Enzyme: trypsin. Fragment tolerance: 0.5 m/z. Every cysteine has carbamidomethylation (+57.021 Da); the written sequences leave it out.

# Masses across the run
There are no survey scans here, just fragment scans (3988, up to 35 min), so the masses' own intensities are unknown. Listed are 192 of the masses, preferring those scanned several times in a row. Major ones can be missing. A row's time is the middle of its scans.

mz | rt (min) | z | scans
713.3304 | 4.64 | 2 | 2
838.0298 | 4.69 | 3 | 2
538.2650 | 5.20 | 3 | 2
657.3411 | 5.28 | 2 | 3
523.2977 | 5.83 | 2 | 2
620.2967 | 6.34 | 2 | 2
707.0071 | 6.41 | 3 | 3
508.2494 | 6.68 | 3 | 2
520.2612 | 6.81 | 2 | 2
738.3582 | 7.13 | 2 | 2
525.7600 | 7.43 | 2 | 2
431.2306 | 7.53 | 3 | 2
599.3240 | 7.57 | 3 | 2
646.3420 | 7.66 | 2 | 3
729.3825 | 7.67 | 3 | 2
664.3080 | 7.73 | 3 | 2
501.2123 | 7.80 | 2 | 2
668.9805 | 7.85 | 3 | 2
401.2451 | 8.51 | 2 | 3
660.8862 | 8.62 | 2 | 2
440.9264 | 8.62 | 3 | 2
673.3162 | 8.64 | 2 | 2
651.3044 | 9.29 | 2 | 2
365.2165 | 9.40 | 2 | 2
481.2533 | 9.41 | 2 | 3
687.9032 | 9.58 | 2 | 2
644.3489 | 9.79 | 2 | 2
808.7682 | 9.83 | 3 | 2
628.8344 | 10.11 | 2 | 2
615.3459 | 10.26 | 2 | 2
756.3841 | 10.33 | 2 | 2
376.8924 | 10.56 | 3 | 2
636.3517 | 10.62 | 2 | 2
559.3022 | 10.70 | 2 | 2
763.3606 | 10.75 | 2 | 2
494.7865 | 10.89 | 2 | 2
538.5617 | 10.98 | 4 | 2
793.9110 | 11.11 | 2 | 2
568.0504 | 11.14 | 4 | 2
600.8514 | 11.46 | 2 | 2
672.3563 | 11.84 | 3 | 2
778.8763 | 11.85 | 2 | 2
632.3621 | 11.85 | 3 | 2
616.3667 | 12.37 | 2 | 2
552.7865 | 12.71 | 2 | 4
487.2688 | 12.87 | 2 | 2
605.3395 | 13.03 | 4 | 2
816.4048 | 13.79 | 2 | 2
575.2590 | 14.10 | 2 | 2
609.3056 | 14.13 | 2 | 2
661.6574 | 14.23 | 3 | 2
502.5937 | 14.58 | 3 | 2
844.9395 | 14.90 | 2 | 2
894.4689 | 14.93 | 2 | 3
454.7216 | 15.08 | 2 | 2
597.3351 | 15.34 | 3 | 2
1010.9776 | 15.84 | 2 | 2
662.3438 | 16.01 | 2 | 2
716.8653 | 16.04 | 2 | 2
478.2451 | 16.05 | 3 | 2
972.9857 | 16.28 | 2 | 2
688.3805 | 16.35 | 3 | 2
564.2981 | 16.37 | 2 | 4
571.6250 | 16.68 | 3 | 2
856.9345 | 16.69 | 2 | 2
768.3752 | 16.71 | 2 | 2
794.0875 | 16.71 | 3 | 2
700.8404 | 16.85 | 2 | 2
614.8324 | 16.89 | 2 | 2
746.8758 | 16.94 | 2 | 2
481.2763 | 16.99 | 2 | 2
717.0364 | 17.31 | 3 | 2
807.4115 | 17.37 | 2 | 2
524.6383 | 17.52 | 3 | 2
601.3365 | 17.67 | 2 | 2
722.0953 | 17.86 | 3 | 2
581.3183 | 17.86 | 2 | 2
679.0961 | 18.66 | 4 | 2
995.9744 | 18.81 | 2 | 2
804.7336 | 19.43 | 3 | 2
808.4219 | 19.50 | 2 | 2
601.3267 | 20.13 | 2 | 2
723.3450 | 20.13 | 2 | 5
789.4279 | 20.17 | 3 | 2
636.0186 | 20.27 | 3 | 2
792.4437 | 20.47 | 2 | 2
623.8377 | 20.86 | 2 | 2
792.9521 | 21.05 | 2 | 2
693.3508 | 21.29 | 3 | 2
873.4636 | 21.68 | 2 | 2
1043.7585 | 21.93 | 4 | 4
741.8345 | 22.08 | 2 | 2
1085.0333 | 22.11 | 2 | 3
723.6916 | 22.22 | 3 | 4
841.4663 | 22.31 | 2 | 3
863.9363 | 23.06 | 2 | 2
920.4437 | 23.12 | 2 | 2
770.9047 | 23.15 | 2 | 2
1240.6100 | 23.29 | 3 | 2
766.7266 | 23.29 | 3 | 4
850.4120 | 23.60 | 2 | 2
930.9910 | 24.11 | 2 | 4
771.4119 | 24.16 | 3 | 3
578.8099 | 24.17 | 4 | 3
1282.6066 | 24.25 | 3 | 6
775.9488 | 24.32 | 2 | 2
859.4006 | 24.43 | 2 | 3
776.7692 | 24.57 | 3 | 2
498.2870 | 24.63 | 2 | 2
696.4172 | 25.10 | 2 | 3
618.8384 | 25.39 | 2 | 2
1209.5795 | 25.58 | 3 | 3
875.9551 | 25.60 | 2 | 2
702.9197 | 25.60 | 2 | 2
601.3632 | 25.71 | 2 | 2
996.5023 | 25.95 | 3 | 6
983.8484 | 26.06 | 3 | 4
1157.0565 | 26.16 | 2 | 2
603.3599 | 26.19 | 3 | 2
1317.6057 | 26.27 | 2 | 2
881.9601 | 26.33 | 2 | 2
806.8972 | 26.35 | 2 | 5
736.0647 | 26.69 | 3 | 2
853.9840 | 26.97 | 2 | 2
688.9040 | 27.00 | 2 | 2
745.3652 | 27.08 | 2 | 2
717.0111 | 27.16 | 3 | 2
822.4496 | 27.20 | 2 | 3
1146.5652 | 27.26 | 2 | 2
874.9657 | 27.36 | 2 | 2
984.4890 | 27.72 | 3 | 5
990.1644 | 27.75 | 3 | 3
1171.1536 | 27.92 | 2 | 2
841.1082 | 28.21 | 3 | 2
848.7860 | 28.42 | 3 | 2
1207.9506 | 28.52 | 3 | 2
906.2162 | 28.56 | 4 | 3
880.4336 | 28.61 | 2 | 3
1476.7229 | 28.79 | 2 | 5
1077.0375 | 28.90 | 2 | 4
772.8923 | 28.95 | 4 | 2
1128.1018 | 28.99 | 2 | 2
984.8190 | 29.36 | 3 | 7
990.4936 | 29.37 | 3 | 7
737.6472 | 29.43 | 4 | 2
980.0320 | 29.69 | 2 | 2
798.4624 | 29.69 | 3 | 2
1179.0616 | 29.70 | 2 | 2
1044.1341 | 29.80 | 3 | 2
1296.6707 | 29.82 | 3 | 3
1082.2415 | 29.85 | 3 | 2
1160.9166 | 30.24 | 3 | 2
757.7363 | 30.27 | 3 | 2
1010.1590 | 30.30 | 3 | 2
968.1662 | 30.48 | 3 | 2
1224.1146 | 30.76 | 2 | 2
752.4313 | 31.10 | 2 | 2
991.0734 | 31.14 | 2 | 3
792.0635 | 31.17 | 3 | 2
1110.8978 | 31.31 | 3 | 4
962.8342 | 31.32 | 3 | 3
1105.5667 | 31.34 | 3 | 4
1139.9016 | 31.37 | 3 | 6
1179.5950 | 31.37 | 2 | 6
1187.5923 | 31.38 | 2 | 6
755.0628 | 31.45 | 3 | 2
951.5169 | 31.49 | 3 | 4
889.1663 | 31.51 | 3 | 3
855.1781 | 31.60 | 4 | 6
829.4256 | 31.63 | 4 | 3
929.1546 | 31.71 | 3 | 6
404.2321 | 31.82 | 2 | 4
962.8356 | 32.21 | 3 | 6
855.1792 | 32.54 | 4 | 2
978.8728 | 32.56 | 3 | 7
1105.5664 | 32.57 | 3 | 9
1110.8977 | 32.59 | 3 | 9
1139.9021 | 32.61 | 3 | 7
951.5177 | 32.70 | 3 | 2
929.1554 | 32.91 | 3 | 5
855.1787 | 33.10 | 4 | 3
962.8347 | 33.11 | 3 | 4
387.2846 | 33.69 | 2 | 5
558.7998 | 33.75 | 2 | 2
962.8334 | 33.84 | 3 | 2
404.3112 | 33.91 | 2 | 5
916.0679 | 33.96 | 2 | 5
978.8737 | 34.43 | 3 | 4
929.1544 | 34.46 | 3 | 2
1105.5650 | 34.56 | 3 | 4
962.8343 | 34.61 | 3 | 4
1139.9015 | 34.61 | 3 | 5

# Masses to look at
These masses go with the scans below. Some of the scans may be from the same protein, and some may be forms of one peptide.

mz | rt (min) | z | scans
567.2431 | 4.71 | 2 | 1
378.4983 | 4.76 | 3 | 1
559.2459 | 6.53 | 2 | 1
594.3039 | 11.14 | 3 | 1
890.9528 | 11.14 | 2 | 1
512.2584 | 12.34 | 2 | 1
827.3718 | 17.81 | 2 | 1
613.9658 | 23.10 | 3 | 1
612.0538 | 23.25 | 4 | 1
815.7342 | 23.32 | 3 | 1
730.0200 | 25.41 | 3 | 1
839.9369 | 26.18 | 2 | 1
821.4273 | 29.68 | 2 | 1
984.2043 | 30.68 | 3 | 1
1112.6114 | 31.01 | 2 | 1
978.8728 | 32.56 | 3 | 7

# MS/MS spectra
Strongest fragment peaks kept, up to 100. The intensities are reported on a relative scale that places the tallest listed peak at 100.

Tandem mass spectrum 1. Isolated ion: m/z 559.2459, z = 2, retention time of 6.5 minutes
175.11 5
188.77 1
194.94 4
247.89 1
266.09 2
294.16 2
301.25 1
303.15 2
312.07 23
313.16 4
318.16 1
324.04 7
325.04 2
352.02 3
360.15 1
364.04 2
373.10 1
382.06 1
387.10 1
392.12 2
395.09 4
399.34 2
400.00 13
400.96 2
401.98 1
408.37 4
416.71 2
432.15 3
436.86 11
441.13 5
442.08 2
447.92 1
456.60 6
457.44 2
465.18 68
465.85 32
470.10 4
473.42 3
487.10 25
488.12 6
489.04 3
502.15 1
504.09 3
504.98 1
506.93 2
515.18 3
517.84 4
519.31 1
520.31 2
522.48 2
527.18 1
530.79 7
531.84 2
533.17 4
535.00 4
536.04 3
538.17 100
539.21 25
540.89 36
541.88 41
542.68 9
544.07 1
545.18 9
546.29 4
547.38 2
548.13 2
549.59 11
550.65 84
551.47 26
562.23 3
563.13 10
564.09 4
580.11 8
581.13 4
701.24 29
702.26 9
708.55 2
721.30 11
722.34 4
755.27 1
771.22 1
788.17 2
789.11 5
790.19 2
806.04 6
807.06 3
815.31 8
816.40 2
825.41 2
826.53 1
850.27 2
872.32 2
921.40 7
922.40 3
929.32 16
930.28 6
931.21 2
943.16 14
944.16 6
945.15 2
First choice: GMGGNYPEHR
Confidence: confident, 99%
Interpreted peaks:
ion	m/z
y1	175.11
y2	312.07
b5-17	400.00
b5-17+i	400.96
y7^2	436.86
y3	441.13
y3+i	442.08
y8^2	465.18
y4	538.17
y4+i	539.21
b6-17	563.13
b6-17+i	564.09
b6	580.11
b6+i	581.13
y5	701.24
y5+i	702.26
b8-17	789.11
b8-17+i	790.19
y6	815.31
y6+i	816.40
y7	872.32
y8	929.32
y8+i	930.28
b9	943.16
b9+i	944.16

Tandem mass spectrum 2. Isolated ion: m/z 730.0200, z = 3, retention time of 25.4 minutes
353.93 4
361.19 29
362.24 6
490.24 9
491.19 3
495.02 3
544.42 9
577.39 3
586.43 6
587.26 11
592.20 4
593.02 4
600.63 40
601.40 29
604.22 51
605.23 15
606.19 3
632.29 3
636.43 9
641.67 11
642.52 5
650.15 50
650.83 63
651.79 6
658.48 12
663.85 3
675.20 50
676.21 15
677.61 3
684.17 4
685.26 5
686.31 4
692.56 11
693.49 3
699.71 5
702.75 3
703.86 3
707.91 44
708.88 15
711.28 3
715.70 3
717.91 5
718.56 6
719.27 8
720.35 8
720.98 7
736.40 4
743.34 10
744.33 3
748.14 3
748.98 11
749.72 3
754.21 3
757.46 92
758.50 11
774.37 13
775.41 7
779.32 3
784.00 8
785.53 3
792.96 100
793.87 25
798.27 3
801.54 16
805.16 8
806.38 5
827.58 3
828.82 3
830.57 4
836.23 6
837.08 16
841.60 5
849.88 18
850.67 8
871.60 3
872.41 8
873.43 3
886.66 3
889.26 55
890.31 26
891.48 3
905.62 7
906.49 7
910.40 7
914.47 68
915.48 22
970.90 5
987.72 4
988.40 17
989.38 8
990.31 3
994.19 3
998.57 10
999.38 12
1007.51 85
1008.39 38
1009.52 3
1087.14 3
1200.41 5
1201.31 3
First choice: FEYHDIPANLVDVANEWR
Confidence: confident, 99%
Interpreted peaks:
ion	m/z
y2	361.19
y2+i	362.24
y3	490.24
y3+i	491.19
b9^2	544.42
y4-17	587.26
b10^2	600.63
y4	604.22
y4+i	605.23
b11^2	650.15
y5	675.20
y5+i	676.21
y12^2	692.56
b12^2	707.91
y13^2	748.98
b13^2	757.46
y6	774.37
y6+i	775.41
b14-18^2	784.00
b14^2	792.96
b15^2	849.88
y7	889.26
y7+i	890.31
b16^2	914.47
y8	988.40
y8+i	989.38
b17-18^2	998.57
b17^2	1007.51
b10	1200.41
b10+i	1201.31

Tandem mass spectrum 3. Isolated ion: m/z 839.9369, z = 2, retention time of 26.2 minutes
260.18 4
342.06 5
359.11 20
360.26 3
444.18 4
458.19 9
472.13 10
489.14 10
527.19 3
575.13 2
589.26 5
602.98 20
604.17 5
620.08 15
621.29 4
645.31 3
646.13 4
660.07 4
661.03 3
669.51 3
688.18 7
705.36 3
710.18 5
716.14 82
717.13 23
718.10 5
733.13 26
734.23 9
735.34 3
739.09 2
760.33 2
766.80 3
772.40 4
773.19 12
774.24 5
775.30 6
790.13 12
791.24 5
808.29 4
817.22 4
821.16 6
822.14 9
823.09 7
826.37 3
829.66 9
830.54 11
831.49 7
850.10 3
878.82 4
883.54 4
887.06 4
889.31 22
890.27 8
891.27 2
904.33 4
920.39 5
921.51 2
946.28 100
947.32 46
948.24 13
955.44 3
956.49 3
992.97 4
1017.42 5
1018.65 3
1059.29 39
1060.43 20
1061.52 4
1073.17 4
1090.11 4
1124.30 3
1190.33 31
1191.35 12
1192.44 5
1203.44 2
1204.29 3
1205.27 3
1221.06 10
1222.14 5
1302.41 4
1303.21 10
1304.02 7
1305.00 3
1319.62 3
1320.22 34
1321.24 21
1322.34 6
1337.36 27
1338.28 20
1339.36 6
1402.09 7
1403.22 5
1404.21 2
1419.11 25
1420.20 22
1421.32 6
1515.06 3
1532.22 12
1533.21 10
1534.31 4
First choice: AGNVFMIGNDAMVVLK
Confidence: confident, 99%
Interpreted peaks:
ion	m/z
y3	359.11
y3+i	360.26
y4	458.19
b5-17	472.13
b5	489.14
y5	589.26
b6-17	602.98
b6-17+i	604.17
b6	620.08
b7-17	716.14
b7-17+i	717.13
b7	733.13
b7+i	734.23
b8-17	773.19
b8-17+i	774.24
y7	775.30
b8	790.13
b8+i	791.24
prec-18^2	830.54
y8	889.31
y8+i	890.27
b9	904.33
y9	946.28
y9+i	947.32
y10	1059.29
y10+i	1060.43
b11-17	1073.17
y11	1190.33
y11+i	1191.35
b12-18	1203.44
b12-17	1204.29
b13-18	1302.41
b13	1320.22
b13+i	1321.24
y12	1337.36
y12+i	1338.28

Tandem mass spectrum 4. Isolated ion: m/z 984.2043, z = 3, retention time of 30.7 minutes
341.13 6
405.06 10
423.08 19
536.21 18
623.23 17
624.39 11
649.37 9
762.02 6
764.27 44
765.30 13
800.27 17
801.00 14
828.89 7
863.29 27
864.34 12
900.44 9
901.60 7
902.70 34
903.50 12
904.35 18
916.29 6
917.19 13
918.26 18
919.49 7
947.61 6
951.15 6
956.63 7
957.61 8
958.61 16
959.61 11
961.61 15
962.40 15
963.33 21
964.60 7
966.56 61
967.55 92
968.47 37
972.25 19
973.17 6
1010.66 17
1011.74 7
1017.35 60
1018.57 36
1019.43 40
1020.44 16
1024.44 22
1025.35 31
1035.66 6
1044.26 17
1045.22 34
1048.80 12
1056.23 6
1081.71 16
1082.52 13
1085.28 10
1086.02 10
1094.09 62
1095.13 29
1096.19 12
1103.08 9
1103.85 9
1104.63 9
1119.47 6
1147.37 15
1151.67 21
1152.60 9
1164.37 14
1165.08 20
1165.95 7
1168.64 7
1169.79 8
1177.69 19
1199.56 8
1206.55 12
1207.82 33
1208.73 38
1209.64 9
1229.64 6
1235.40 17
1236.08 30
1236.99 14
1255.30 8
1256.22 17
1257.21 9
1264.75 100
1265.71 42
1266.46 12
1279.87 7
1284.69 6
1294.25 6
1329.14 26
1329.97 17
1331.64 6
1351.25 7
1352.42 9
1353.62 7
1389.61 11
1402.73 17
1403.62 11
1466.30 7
First choice: LKANPVPVVVPIGAEDGFQGVVDLLEM(ox)K
Confidence: confident, 99%
Interpreted peaks:
ion	m/z
y3-18	405.06
y3	423.08
y4	536.21
b6	623.23
y5	649.37
y6	764.27
y6+i	765.30
b16^2	800.27
b17^2	828.89
y7	863.29
y7+i	864.34
b9-18	900.44
b18^2	902.70
b19-18^2	957.61
b19^2	966.56
y18^2	967.55
y19^2 or b10	1017.35
y9	1019.43
y9+i	1020.44
b21-18^2	1035.66
b22^2	1094.09
y10	1147.37
b23^2	1151.67
y22^2	1164.37
b24^2	1207.82
b25^2	1264.75
b13	1284.69
b26^2	1329.14
b27^2	1402.73

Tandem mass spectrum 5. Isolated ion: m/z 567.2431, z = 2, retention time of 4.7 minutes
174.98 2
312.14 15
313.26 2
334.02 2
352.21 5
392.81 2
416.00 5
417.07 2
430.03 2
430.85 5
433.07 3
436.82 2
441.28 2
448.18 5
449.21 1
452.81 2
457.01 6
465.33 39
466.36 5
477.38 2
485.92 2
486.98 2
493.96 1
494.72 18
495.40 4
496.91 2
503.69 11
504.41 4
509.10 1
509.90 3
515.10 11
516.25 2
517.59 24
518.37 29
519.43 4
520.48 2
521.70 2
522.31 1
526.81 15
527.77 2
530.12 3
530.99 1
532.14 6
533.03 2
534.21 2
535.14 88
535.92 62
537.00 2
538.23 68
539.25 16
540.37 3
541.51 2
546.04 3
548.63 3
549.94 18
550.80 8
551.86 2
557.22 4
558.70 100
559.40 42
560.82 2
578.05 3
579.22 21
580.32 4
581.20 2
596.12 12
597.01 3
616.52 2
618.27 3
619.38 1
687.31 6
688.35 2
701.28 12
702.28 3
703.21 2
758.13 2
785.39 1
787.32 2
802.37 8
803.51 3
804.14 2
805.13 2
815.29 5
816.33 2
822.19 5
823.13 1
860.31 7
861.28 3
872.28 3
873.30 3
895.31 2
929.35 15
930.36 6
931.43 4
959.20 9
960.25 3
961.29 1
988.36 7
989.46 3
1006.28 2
Relative to scan 1, the neutral mass is about 15.99 Da heavier. Shared peaks include scan 1's y2, y3, y4, y5, y6, y7, y8 and y8^2. Moved by the same mass: scan 1's b6 to 596.12, b9 to 959.20.
First choice: GM(ox)GGNYPEHR
Confidence: confident, 99%
Interpreted peaks:
ion	m/z
y1	174.98
y2	312.14
b5-17	416.00
b5	433.07
y3	441.28
y8^2	465.33
y4	538.23
y4+i	539.25
b6-18	578.05
b6-17	579.22
b6-17+i	580.32
b6	596.12
b6+i	597.01
y5	701.28
y5+i	702.28
b8-17	805.13
y6	815.29
y6+i	816.33
b8	822.19
b8+i	823.13
y7	872.28
y8	929.35
y8+i	930.36
b9	959.20
b9+i	960.25

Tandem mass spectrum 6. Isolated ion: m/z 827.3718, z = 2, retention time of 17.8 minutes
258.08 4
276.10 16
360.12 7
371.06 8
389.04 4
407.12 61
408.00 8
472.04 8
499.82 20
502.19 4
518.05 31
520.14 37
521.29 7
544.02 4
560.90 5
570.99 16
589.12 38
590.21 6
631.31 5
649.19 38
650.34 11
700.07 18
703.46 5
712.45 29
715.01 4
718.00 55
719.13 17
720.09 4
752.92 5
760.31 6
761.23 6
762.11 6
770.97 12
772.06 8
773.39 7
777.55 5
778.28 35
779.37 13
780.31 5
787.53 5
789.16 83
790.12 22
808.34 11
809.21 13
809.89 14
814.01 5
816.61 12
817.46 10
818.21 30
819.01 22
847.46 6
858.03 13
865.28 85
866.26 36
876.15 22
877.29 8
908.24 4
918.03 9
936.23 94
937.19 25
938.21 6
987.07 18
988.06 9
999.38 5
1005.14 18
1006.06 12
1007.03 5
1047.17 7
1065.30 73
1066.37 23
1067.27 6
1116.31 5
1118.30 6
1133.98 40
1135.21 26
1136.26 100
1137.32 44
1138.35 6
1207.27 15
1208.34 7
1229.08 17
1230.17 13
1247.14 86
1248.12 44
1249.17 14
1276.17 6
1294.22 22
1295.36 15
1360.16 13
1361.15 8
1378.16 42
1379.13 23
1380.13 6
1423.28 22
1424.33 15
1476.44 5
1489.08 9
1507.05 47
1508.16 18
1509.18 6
First choice: MVESAAEASEELMEK
Confidence: confident, 99%
Interpreted peaks:
ion	m/z
y2	276.10
b3	360.12
y3-18	389.04
y3	407.12
y3+i	408.00
y4-18	502.19
b5	518.05
y4	520.14
y4+i	521.29
b6-18	570.99
b6	589.12
b6+i	590.21
y5	649.19
y5+i	650.34
b7-18	700.07
b7	718.00
b7+i	719.13
y6	778.28
y6+i	779.37
b8	789.16
b8+i	790.12
prec-18^2	818.21
y7	865.28
y7+i	866.26
b9	876.15
b9+i	877.29
y8	936.23
y8+i	937.19
b10	1005.14
b10+i	1006.06
y9	1065.30
y9+i	1066.37
b11-18	1116.31
y10-18	1118.30
y10	1136.26
y10+i	1137.32
y11	1207.27
y11+i	1208.34

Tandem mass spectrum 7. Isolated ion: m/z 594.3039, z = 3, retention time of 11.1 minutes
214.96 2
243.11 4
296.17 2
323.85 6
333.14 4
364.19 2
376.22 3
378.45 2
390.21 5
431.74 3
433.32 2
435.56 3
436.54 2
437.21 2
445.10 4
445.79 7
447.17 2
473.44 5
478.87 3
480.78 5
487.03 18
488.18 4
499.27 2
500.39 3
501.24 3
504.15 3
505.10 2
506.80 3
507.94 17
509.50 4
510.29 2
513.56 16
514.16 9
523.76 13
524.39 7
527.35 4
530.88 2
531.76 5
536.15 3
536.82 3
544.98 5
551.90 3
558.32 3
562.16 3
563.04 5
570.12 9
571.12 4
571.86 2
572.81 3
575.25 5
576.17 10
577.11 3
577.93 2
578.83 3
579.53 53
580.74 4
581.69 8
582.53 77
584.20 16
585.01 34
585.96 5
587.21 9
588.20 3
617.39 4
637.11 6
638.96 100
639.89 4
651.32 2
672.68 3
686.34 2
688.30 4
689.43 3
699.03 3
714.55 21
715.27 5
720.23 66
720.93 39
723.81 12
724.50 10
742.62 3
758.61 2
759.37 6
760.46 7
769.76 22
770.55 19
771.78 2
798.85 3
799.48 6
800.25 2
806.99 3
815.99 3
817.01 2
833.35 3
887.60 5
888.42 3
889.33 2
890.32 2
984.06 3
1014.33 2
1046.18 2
First choice: EIVYTEPAVKGDTSSGK
Confidence: confident, 99%
Interpreted peaks:
ion	m/z
b2	243.11
y15-18^3 or y15-17^3	507.94
y15^3	513.56
y11^2	523.76
y6-18	576.17
y6-18+i	577.11
y12-18^2	579.53
y13^2	638.96
y7	651.32
y14^2	720.23
y15^2	769.76

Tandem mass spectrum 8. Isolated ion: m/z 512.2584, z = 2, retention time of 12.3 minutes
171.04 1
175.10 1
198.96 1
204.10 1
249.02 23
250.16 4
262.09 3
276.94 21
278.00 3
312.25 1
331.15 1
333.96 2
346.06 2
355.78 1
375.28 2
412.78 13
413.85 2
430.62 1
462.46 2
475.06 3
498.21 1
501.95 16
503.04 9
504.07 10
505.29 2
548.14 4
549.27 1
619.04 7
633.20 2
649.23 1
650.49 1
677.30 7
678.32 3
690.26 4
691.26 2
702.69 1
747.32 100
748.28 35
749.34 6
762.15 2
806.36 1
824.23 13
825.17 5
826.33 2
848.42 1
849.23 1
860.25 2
First choice: YLGGEELSR
Confidence: confident, 99%
Interpreted peaks:
ion	m/z
a2	249.02
y2	262.09
b2	276.94
y3	375.28
b5-18	501.95
y4	504.07
y5	633.20
y6	690.26
y6+i	691.26
y7	747.32
y7+i	748.28
y8	860.25

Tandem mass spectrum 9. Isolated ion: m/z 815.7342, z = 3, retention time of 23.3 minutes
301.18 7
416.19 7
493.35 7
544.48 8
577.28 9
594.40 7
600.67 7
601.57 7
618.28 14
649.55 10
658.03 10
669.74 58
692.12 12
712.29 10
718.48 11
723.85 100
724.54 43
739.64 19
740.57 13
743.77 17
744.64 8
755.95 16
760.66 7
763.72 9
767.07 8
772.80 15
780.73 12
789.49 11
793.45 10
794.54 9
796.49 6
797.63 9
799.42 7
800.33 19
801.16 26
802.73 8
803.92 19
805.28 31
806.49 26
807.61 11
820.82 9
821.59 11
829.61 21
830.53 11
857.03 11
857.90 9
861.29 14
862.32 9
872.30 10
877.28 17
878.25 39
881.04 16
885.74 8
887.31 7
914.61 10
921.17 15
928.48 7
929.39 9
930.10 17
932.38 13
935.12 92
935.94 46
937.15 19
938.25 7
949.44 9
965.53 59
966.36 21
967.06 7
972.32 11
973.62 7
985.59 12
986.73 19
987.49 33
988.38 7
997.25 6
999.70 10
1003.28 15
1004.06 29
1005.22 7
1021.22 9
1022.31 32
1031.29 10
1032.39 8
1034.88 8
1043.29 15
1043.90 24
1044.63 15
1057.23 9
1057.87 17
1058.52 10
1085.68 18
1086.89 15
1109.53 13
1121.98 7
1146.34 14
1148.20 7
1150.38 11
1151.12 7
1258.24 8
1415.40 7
Compared with scan 2, this peptide measures about 257.14 Da heavier. The peaks in common include that scan's b9^2, b10^2 and b16^2. Shifted by that mass, divided by the ion's charge: scan 2's y2 to 618.28 (y4 here), y4 to 861.29 (y6 here), y5 to 932.38 (y7 here), y12^2 to 820.82 (y14^2 here).
First choice: FEYHDIPANLVDVANEWREK
Confidence: confident, 99%
Interpreted peaks:
ion	m/z
y10^3	416.19
b9^2	544.48
b4	577.28
b10^2	600.67
y4	618.28
y17^3	669.74
b5	692.12
y18^3	723.85
b6	805.28
y14^2	820.82
y6	861.29
y6+i	862.32
b16^2	914.61
y7	932.38
y16^2	935.12
b8	973.62
b19^2	1150.38

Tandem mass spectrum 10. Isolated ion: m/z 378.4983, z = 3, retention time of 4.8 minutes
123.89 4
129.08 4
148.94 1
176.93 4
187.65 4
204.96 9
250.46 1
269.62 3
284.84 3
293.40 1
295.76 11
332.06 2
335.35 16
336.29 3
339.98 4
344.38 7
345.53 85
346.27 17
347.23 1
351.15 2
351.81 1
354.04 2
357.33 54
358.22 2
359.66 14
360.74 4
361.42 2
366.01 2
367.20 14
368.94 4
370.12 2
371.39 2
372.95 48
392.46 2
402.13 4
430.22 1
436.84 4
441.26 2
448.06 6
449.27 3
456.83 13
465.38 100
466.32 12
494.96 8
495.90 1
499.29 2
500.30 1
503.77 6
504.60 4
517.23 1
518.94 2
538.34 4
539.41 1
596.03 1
Compared with scan 1, the neutral mass is about 16.00 Da heavier. Shared peaks include that scan's y4, y7^2 and y8^2.
First choice: GM(ox)GGNYPEHR
Confidence: fairly confident, 95%
Interpreted peaks:
ion	m/z
b2	204.96
y5^2	351.15
y9^3	359.66
y7^2	436.84
y8^2	465.38
y4	538.34
y4+i	539.41

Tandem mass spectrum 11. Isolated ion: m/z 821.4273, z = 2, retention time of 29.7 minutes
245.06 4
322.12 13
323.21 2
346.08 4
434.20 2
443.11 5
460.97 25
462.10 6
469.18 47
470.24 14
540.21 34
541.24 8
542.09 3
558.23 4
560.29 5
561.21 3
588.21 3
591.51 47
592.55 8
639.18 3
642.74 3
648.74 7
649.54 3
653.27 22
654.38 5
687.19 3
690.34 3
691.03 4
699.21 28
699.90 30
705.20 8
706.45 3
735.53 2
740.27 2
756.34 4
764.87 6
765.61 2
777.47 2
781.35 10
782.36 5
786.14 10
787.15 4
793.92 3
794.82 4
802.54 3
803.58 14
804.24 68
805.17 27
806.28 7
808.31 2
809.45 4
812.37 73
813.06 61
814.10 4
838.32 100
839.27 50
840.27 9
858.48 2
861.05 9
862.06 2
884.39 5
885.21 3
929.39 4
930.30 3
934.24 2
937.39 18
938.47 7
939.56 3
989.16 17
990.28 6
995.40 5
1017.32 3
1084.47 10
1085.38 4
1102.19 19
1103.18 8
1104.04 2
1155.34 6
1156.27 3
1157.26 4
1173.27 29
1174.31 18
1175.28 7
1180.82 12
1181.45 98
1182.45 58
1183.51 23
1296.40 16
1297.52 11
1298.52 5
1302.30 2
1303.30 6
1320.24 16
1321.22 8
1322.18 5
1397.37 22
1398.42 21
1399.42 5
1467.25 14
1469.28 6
First choice: IMTDPFVGQLAFFR
Confidence: confident, 99%
Interpreted peaks:
ion	m/z
b2	245.06
y2	322.12
b3	346.08
b4-18	443.11
b4	460.97
b4+i	462.10
y3 or y8^2	469.18
y4	540.21
y4+i	541.24
b5	558.23
y10^2	591.51
y5	653.27
y5+i	654.38
b6-18	687.19
y12^2	699.21
b6	705.20
y6	781.35
y6+i	782.36
b7-18	786.14
b7-18+i	787.15
b7	804.24
b7+i	805.17
prec-18^2	812.37
prec-17^2	813.06
y7	838.32
y7+i	839.27
b8	861.05
b8+i	862.06
y8	937.39
y8+i	938.47
b9	989.16
b9+i	990.28
y9	1084.47
b10	1102.19
b10+i	1103.18
b11-18	1155.34
b11	1173.27
b11+i	1174.31
y10	1181.45
y10+i	1182.45
y11	1296.40
y11+i	1297.52
b12	1320.24
b12+i	1321.22
y12	1397.37
y12+i	1398.42

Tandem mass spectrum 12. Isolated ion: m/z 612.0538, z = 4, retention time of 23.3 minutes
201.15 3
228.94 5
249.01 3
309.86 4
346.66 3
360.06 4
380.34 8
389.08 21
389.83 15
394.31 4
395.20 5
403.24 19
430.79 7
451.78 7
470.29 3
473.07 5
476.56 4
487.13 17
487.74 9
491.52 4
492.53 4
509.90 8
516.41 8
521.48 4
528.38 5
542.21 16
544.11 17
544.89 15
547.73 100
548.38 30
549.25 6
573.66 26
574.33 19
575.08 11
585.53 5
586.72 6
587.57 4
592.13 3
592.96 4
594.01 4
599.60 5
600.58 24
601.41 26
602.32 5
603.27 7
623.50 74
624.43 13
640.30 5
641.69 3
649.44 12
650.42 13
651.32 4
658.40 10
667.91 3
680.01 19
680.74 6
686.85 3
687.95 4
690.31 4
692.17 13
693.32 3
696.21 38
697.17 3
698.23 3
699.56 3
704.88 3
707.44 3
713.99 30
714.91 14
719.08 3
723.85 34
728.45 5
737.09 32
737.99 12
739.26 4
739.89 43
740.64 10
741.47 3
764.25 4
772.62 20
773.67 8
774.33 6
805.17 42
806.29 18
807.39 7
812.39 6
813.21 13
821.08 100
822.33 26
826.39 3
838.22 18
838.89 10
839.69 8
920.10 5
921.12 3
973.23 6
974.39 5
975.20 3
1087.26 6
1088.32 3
Same neutral mass as scan 9, at another charge and at about the same time. The peaks in common include scan 9's b5, b6, b9^2, y14^2 and y18^3.
First choice: FEYHDIPANLVDVANEWREK
Confidence: confident, 99%
Interpreted peaks:
ion	m/z
b6^2	403.24
b8^2	487.13
y8^2	516.41
b9^2	544.11
y14^3	547.73
y10^2	623.50
b11^2	650.42
y11^2	680.01
b5	692.17
b5+i	693.32
y18^3	723.85
y12^2	737.09
y13^2	772.62
b6	805.17
b6+i	806.29
y14^2	821.08

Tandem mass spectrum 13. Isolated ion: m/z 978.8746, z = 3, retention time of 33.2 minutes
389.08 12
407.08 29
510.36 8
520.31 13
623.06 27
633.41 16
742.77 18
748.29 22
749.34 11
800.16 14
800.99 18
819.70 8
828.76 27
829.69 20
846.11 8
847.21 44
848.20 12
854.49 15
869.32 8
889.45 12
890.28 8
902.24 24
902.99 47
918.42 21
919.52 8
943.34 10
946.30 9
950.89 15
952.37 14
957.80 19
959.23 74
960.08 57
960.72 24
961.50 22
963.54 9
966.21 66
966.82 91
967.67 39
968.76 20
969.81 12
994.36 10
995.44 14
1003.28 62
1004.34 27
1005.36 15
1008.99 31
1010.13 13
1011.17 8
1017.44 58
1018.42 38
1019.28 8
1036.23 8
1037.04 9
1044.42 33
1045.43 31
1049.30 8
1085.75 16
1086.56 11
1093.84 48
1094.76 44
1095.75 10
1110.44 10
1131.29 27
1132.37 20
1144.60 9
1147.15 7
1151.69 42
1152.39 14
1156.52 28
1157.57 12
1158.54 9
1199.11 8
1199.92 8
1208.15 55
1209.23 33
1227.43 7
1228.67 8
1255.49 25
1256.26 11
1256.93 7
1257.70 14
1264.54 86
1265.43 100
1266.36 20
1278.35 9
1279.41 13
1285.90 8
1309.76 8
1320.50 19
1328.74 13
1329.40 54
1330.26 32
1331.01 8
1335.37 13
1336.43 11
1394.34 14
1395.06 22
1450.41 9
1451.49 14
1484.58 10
Relative to scan 4, this peptide measures about 15.99 Da lighter. Recurring here: that scan's b17^2, b18^2, b19^2, b22^2, b23^2, b24^2, b25^2 and b26^2. Moved by the same mass: scan 4's y3 to 407.08, y6 to 748.29, y7 to 847.21, y9 to 1003.28, y10 to 1131.29.
First choice: LKANPVPVVVPIGAEDGFQGVVDLLEMK
Confidence: confident, 99%
Interpreted peaks:
ion	m/z
y3	407.08
b6	623.06
b15^2	742.77
y6	748.29
y6+i	749.34
b16^2	800.16
b17-18^2	819.70
b17^2	828.76
y7	847.21
y7+i	848.20
y16^2	854.49
b18^2	902.99
b9	918.42
b9+i	919.52
y8	946.30
y18^2	959.23
b19^2	966.82
y9	1003.28
y9+i	1004.34
y19^2	1008.99
b10	1017.44
b10+i	1018.42
b21^2	1044.42
b22^2	1093.84
y10	1131.29
y10+i	1132.37
b23^2	1151.69
y22^2	1156.52
b24-18^2	1199.11
b24^2	1208.15
b12	1227.43
b25^2	1264.54
y11	1278.35
b26^2	1329.40
y12	1335.37
y12+i	1336.43
y13	1450.41
b15	1484.58

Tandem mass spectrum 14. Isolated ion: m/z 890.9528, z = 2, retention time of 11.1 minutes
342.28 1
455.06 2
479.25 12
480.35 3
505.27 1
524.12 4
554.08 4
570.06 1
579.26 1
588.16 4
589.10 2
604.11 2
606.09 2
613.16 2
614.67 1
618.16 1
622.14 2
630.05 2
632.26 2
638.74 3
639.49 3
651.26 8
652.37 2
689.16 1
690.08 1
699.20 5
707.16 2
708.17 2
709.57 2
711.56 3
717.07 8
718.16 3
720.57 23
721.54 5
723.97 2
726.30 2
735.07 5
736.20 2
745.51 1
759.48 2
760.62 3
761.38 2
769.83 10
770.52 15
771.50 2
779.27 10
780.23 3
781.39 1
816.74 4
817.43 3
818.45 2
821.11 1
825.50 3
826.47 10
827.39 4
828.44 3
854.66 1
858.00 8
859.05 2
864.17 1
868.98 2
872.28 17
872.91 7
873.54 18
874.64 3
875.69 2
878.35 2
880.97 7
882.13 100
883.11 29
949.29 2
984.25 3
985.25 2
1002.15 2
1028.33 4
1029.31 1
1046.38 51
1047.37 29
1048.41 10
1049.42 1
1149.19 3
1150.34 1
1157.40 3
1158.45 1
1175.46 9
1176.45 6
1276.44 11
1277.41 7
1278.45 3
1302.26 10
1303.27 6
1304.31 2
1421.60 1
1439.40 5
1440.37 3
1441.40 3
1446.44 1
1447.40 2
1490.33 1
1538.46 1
The same neutral mass as scan 7, at another charge and at about the same time. Shared peaks include that scan's y7, y13^2, y14^2 and y15^2.
First choice: EIVYTEPAVKGDTSSGK
Confidence: confident, 99%
Interpreted peaks:
ion	m/z
y5	479.25
y5+i	480.35
y13^2	638.74
y7	651.26
y7+i	652.37
a6	707.16
b6-18	717.07
b6-18+i	718.16
y14^2	720.57
b6	735.07
b6+i	736.20
y15^2	769.83
y8	779.27
y8+i	780.23
y16^2	826.47
y9	878.35
prec-18^2	882.13
y10	949.29
b9-18	984.25
b9-18+i	985.25
y11-18	1028.33
y11-18+i	1029.31
y11	1046.38
y11+i	1047.37
y12-18	1157.40
y12	1175.46
y12+i	1176.45
y13	1276.44
y13+i	1277.41
b12	1302.26
b12+i	1303.27

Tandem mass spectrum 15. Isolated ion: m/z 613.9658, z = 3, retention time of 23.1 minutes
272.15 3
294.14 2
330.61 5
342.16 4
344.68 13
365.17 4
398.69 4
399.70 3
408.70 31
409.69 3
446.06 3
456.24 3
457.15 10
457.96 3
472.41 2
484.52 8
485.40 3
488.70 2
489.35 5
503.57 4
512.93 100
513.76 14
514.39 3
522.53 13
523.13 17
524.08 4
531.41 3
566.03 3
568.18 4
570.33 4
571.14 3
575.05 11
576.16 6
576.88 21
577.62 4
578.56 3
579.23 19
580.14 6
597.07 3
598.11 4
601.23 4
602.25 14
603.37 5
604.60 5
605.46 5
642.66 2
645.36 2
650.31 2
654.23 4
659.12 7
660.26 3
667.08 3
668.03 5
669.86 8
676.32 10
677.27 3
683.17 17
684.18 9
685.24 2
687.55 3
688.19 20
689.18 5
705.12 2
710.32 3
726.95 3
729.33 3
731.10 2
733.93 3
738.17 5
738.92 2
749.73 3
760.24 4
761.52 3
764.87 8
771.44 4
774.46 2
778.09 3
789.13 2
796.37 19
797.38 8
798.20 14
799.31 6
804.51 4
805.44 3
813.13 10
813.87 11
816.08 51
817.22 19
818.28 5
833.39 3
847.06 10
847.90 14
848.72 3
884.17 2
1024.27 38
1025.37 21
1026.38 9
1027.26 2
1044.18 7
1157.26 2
First choice: TIACEIQPMLCGTAFK
Confidence: confident, 99%
Interpreted peaks:
ion	m/z
y2	294.14
b6^2	344.68
y3	365.17
b7^2	408.70
b4	446.06
b8^2	457.15
y9^2	512.93
b9^2	522.53
y5	523.13
y5+i	524.08
b5	575.05
b5+i	576.16
y10^2	576.88
b10^2	579.23
y6	683.17
y6+i	684.18
b6	688.19
b6+i	689.18
b14-18^2	764.87
y7	796.37
y7+i	797.38
b7-18	798.20
y14^2	813.87
b7	816.08
b7+i	817.22
b15^2	847.06
y9	1024.27
y9+i	1025.37

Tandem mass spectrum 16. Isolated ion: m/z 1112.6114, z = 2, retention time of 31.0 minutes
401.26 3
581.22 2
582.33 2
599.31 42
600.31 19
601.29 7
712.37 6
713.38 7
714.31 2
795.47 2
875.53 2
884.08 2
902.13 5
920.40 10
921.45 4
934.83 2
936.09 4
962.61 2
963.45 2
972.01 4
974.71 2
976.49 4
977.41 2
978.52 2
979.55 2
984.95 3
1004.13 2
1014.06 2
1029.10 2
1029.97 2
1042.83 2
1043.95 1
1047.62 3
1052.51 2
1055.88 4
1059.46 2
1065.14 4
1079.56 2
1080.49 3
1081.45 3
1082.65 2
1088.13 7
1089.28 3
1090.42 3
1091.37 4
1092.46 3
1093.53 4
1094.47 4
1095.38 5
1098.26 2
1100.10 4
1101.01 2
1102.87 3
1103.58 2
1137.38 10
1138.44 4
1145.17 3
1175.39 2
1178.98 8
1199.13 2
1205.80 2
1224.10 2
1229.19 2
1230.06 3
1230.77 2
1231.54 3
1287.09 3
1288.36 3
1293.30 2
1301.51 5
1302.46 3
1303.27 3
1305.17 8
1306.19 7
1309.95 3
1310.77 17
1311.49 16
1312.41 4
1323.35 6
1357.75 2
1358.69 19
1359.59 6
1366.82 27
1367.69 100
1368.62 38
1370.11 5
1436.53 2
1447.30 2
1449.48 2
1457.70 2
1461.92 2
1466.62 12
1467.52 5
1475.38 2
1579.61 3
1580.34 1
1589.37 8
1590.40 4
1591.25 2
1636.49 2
First choice: no reliable match

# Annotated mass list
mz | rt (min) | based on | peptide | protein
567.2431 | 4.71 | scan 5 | GM(ox)GGNYPEHR | fusA
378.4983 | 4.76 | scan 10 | GM(ox)GGNYPEHR | fusA
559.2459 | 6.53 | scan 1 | GMGGNYPEHR | fusA
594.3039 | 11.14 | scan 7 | EIVYTEPAVKGDTSSGK | efp
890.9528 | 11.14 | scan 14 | EIVYTEPAVKGDTSSGK | efp
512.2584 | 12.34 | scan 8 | YLGGEELSR | fusA
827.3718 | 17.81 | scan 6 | MVESAAEASEELMEK | fusA
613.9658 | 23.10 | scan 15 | TIACEIQPMLCGTAFK | fusA
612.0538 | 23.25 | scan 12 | FEYHDIPANLVDVANEWREK | fusA
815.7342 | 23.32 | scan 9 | FEYHDIPANLVDVANEWREK | fusA
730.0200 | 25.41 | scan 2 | FEYHDIPANLVDVANEWR | fusA
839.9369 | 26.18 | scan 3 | AGNVFMIGNDAMVVLK | efp
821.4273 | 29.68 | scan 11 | IMTDPFVGQLAFFR | a variant or close relative of fusA
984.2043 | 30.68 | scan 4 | LKANPVPVVVPIGAEDGFQGVVDLLEM(ox)K | fusA
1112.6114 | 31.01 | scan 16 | not assigned | -
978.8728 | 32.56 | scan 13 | LKANPVPVVVPIGAEDGFQGVVDLLEMK | fusA

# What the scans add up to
- Scans 1, 2, 4, 5, 6, 8, 9, 10, 11, 12, 13 and 15: 8 peptides of Elongation factor G (fusA, A0A1C0XEL6, Ralstonia pickettii) or of its close relatives.
- Scans 3, 7 and 14: 2 peptides of Elongation factor P (efp, B2U987, Ralstonia pickettii). These scans cover residues 11-26 and 134-150 of its 191 residues.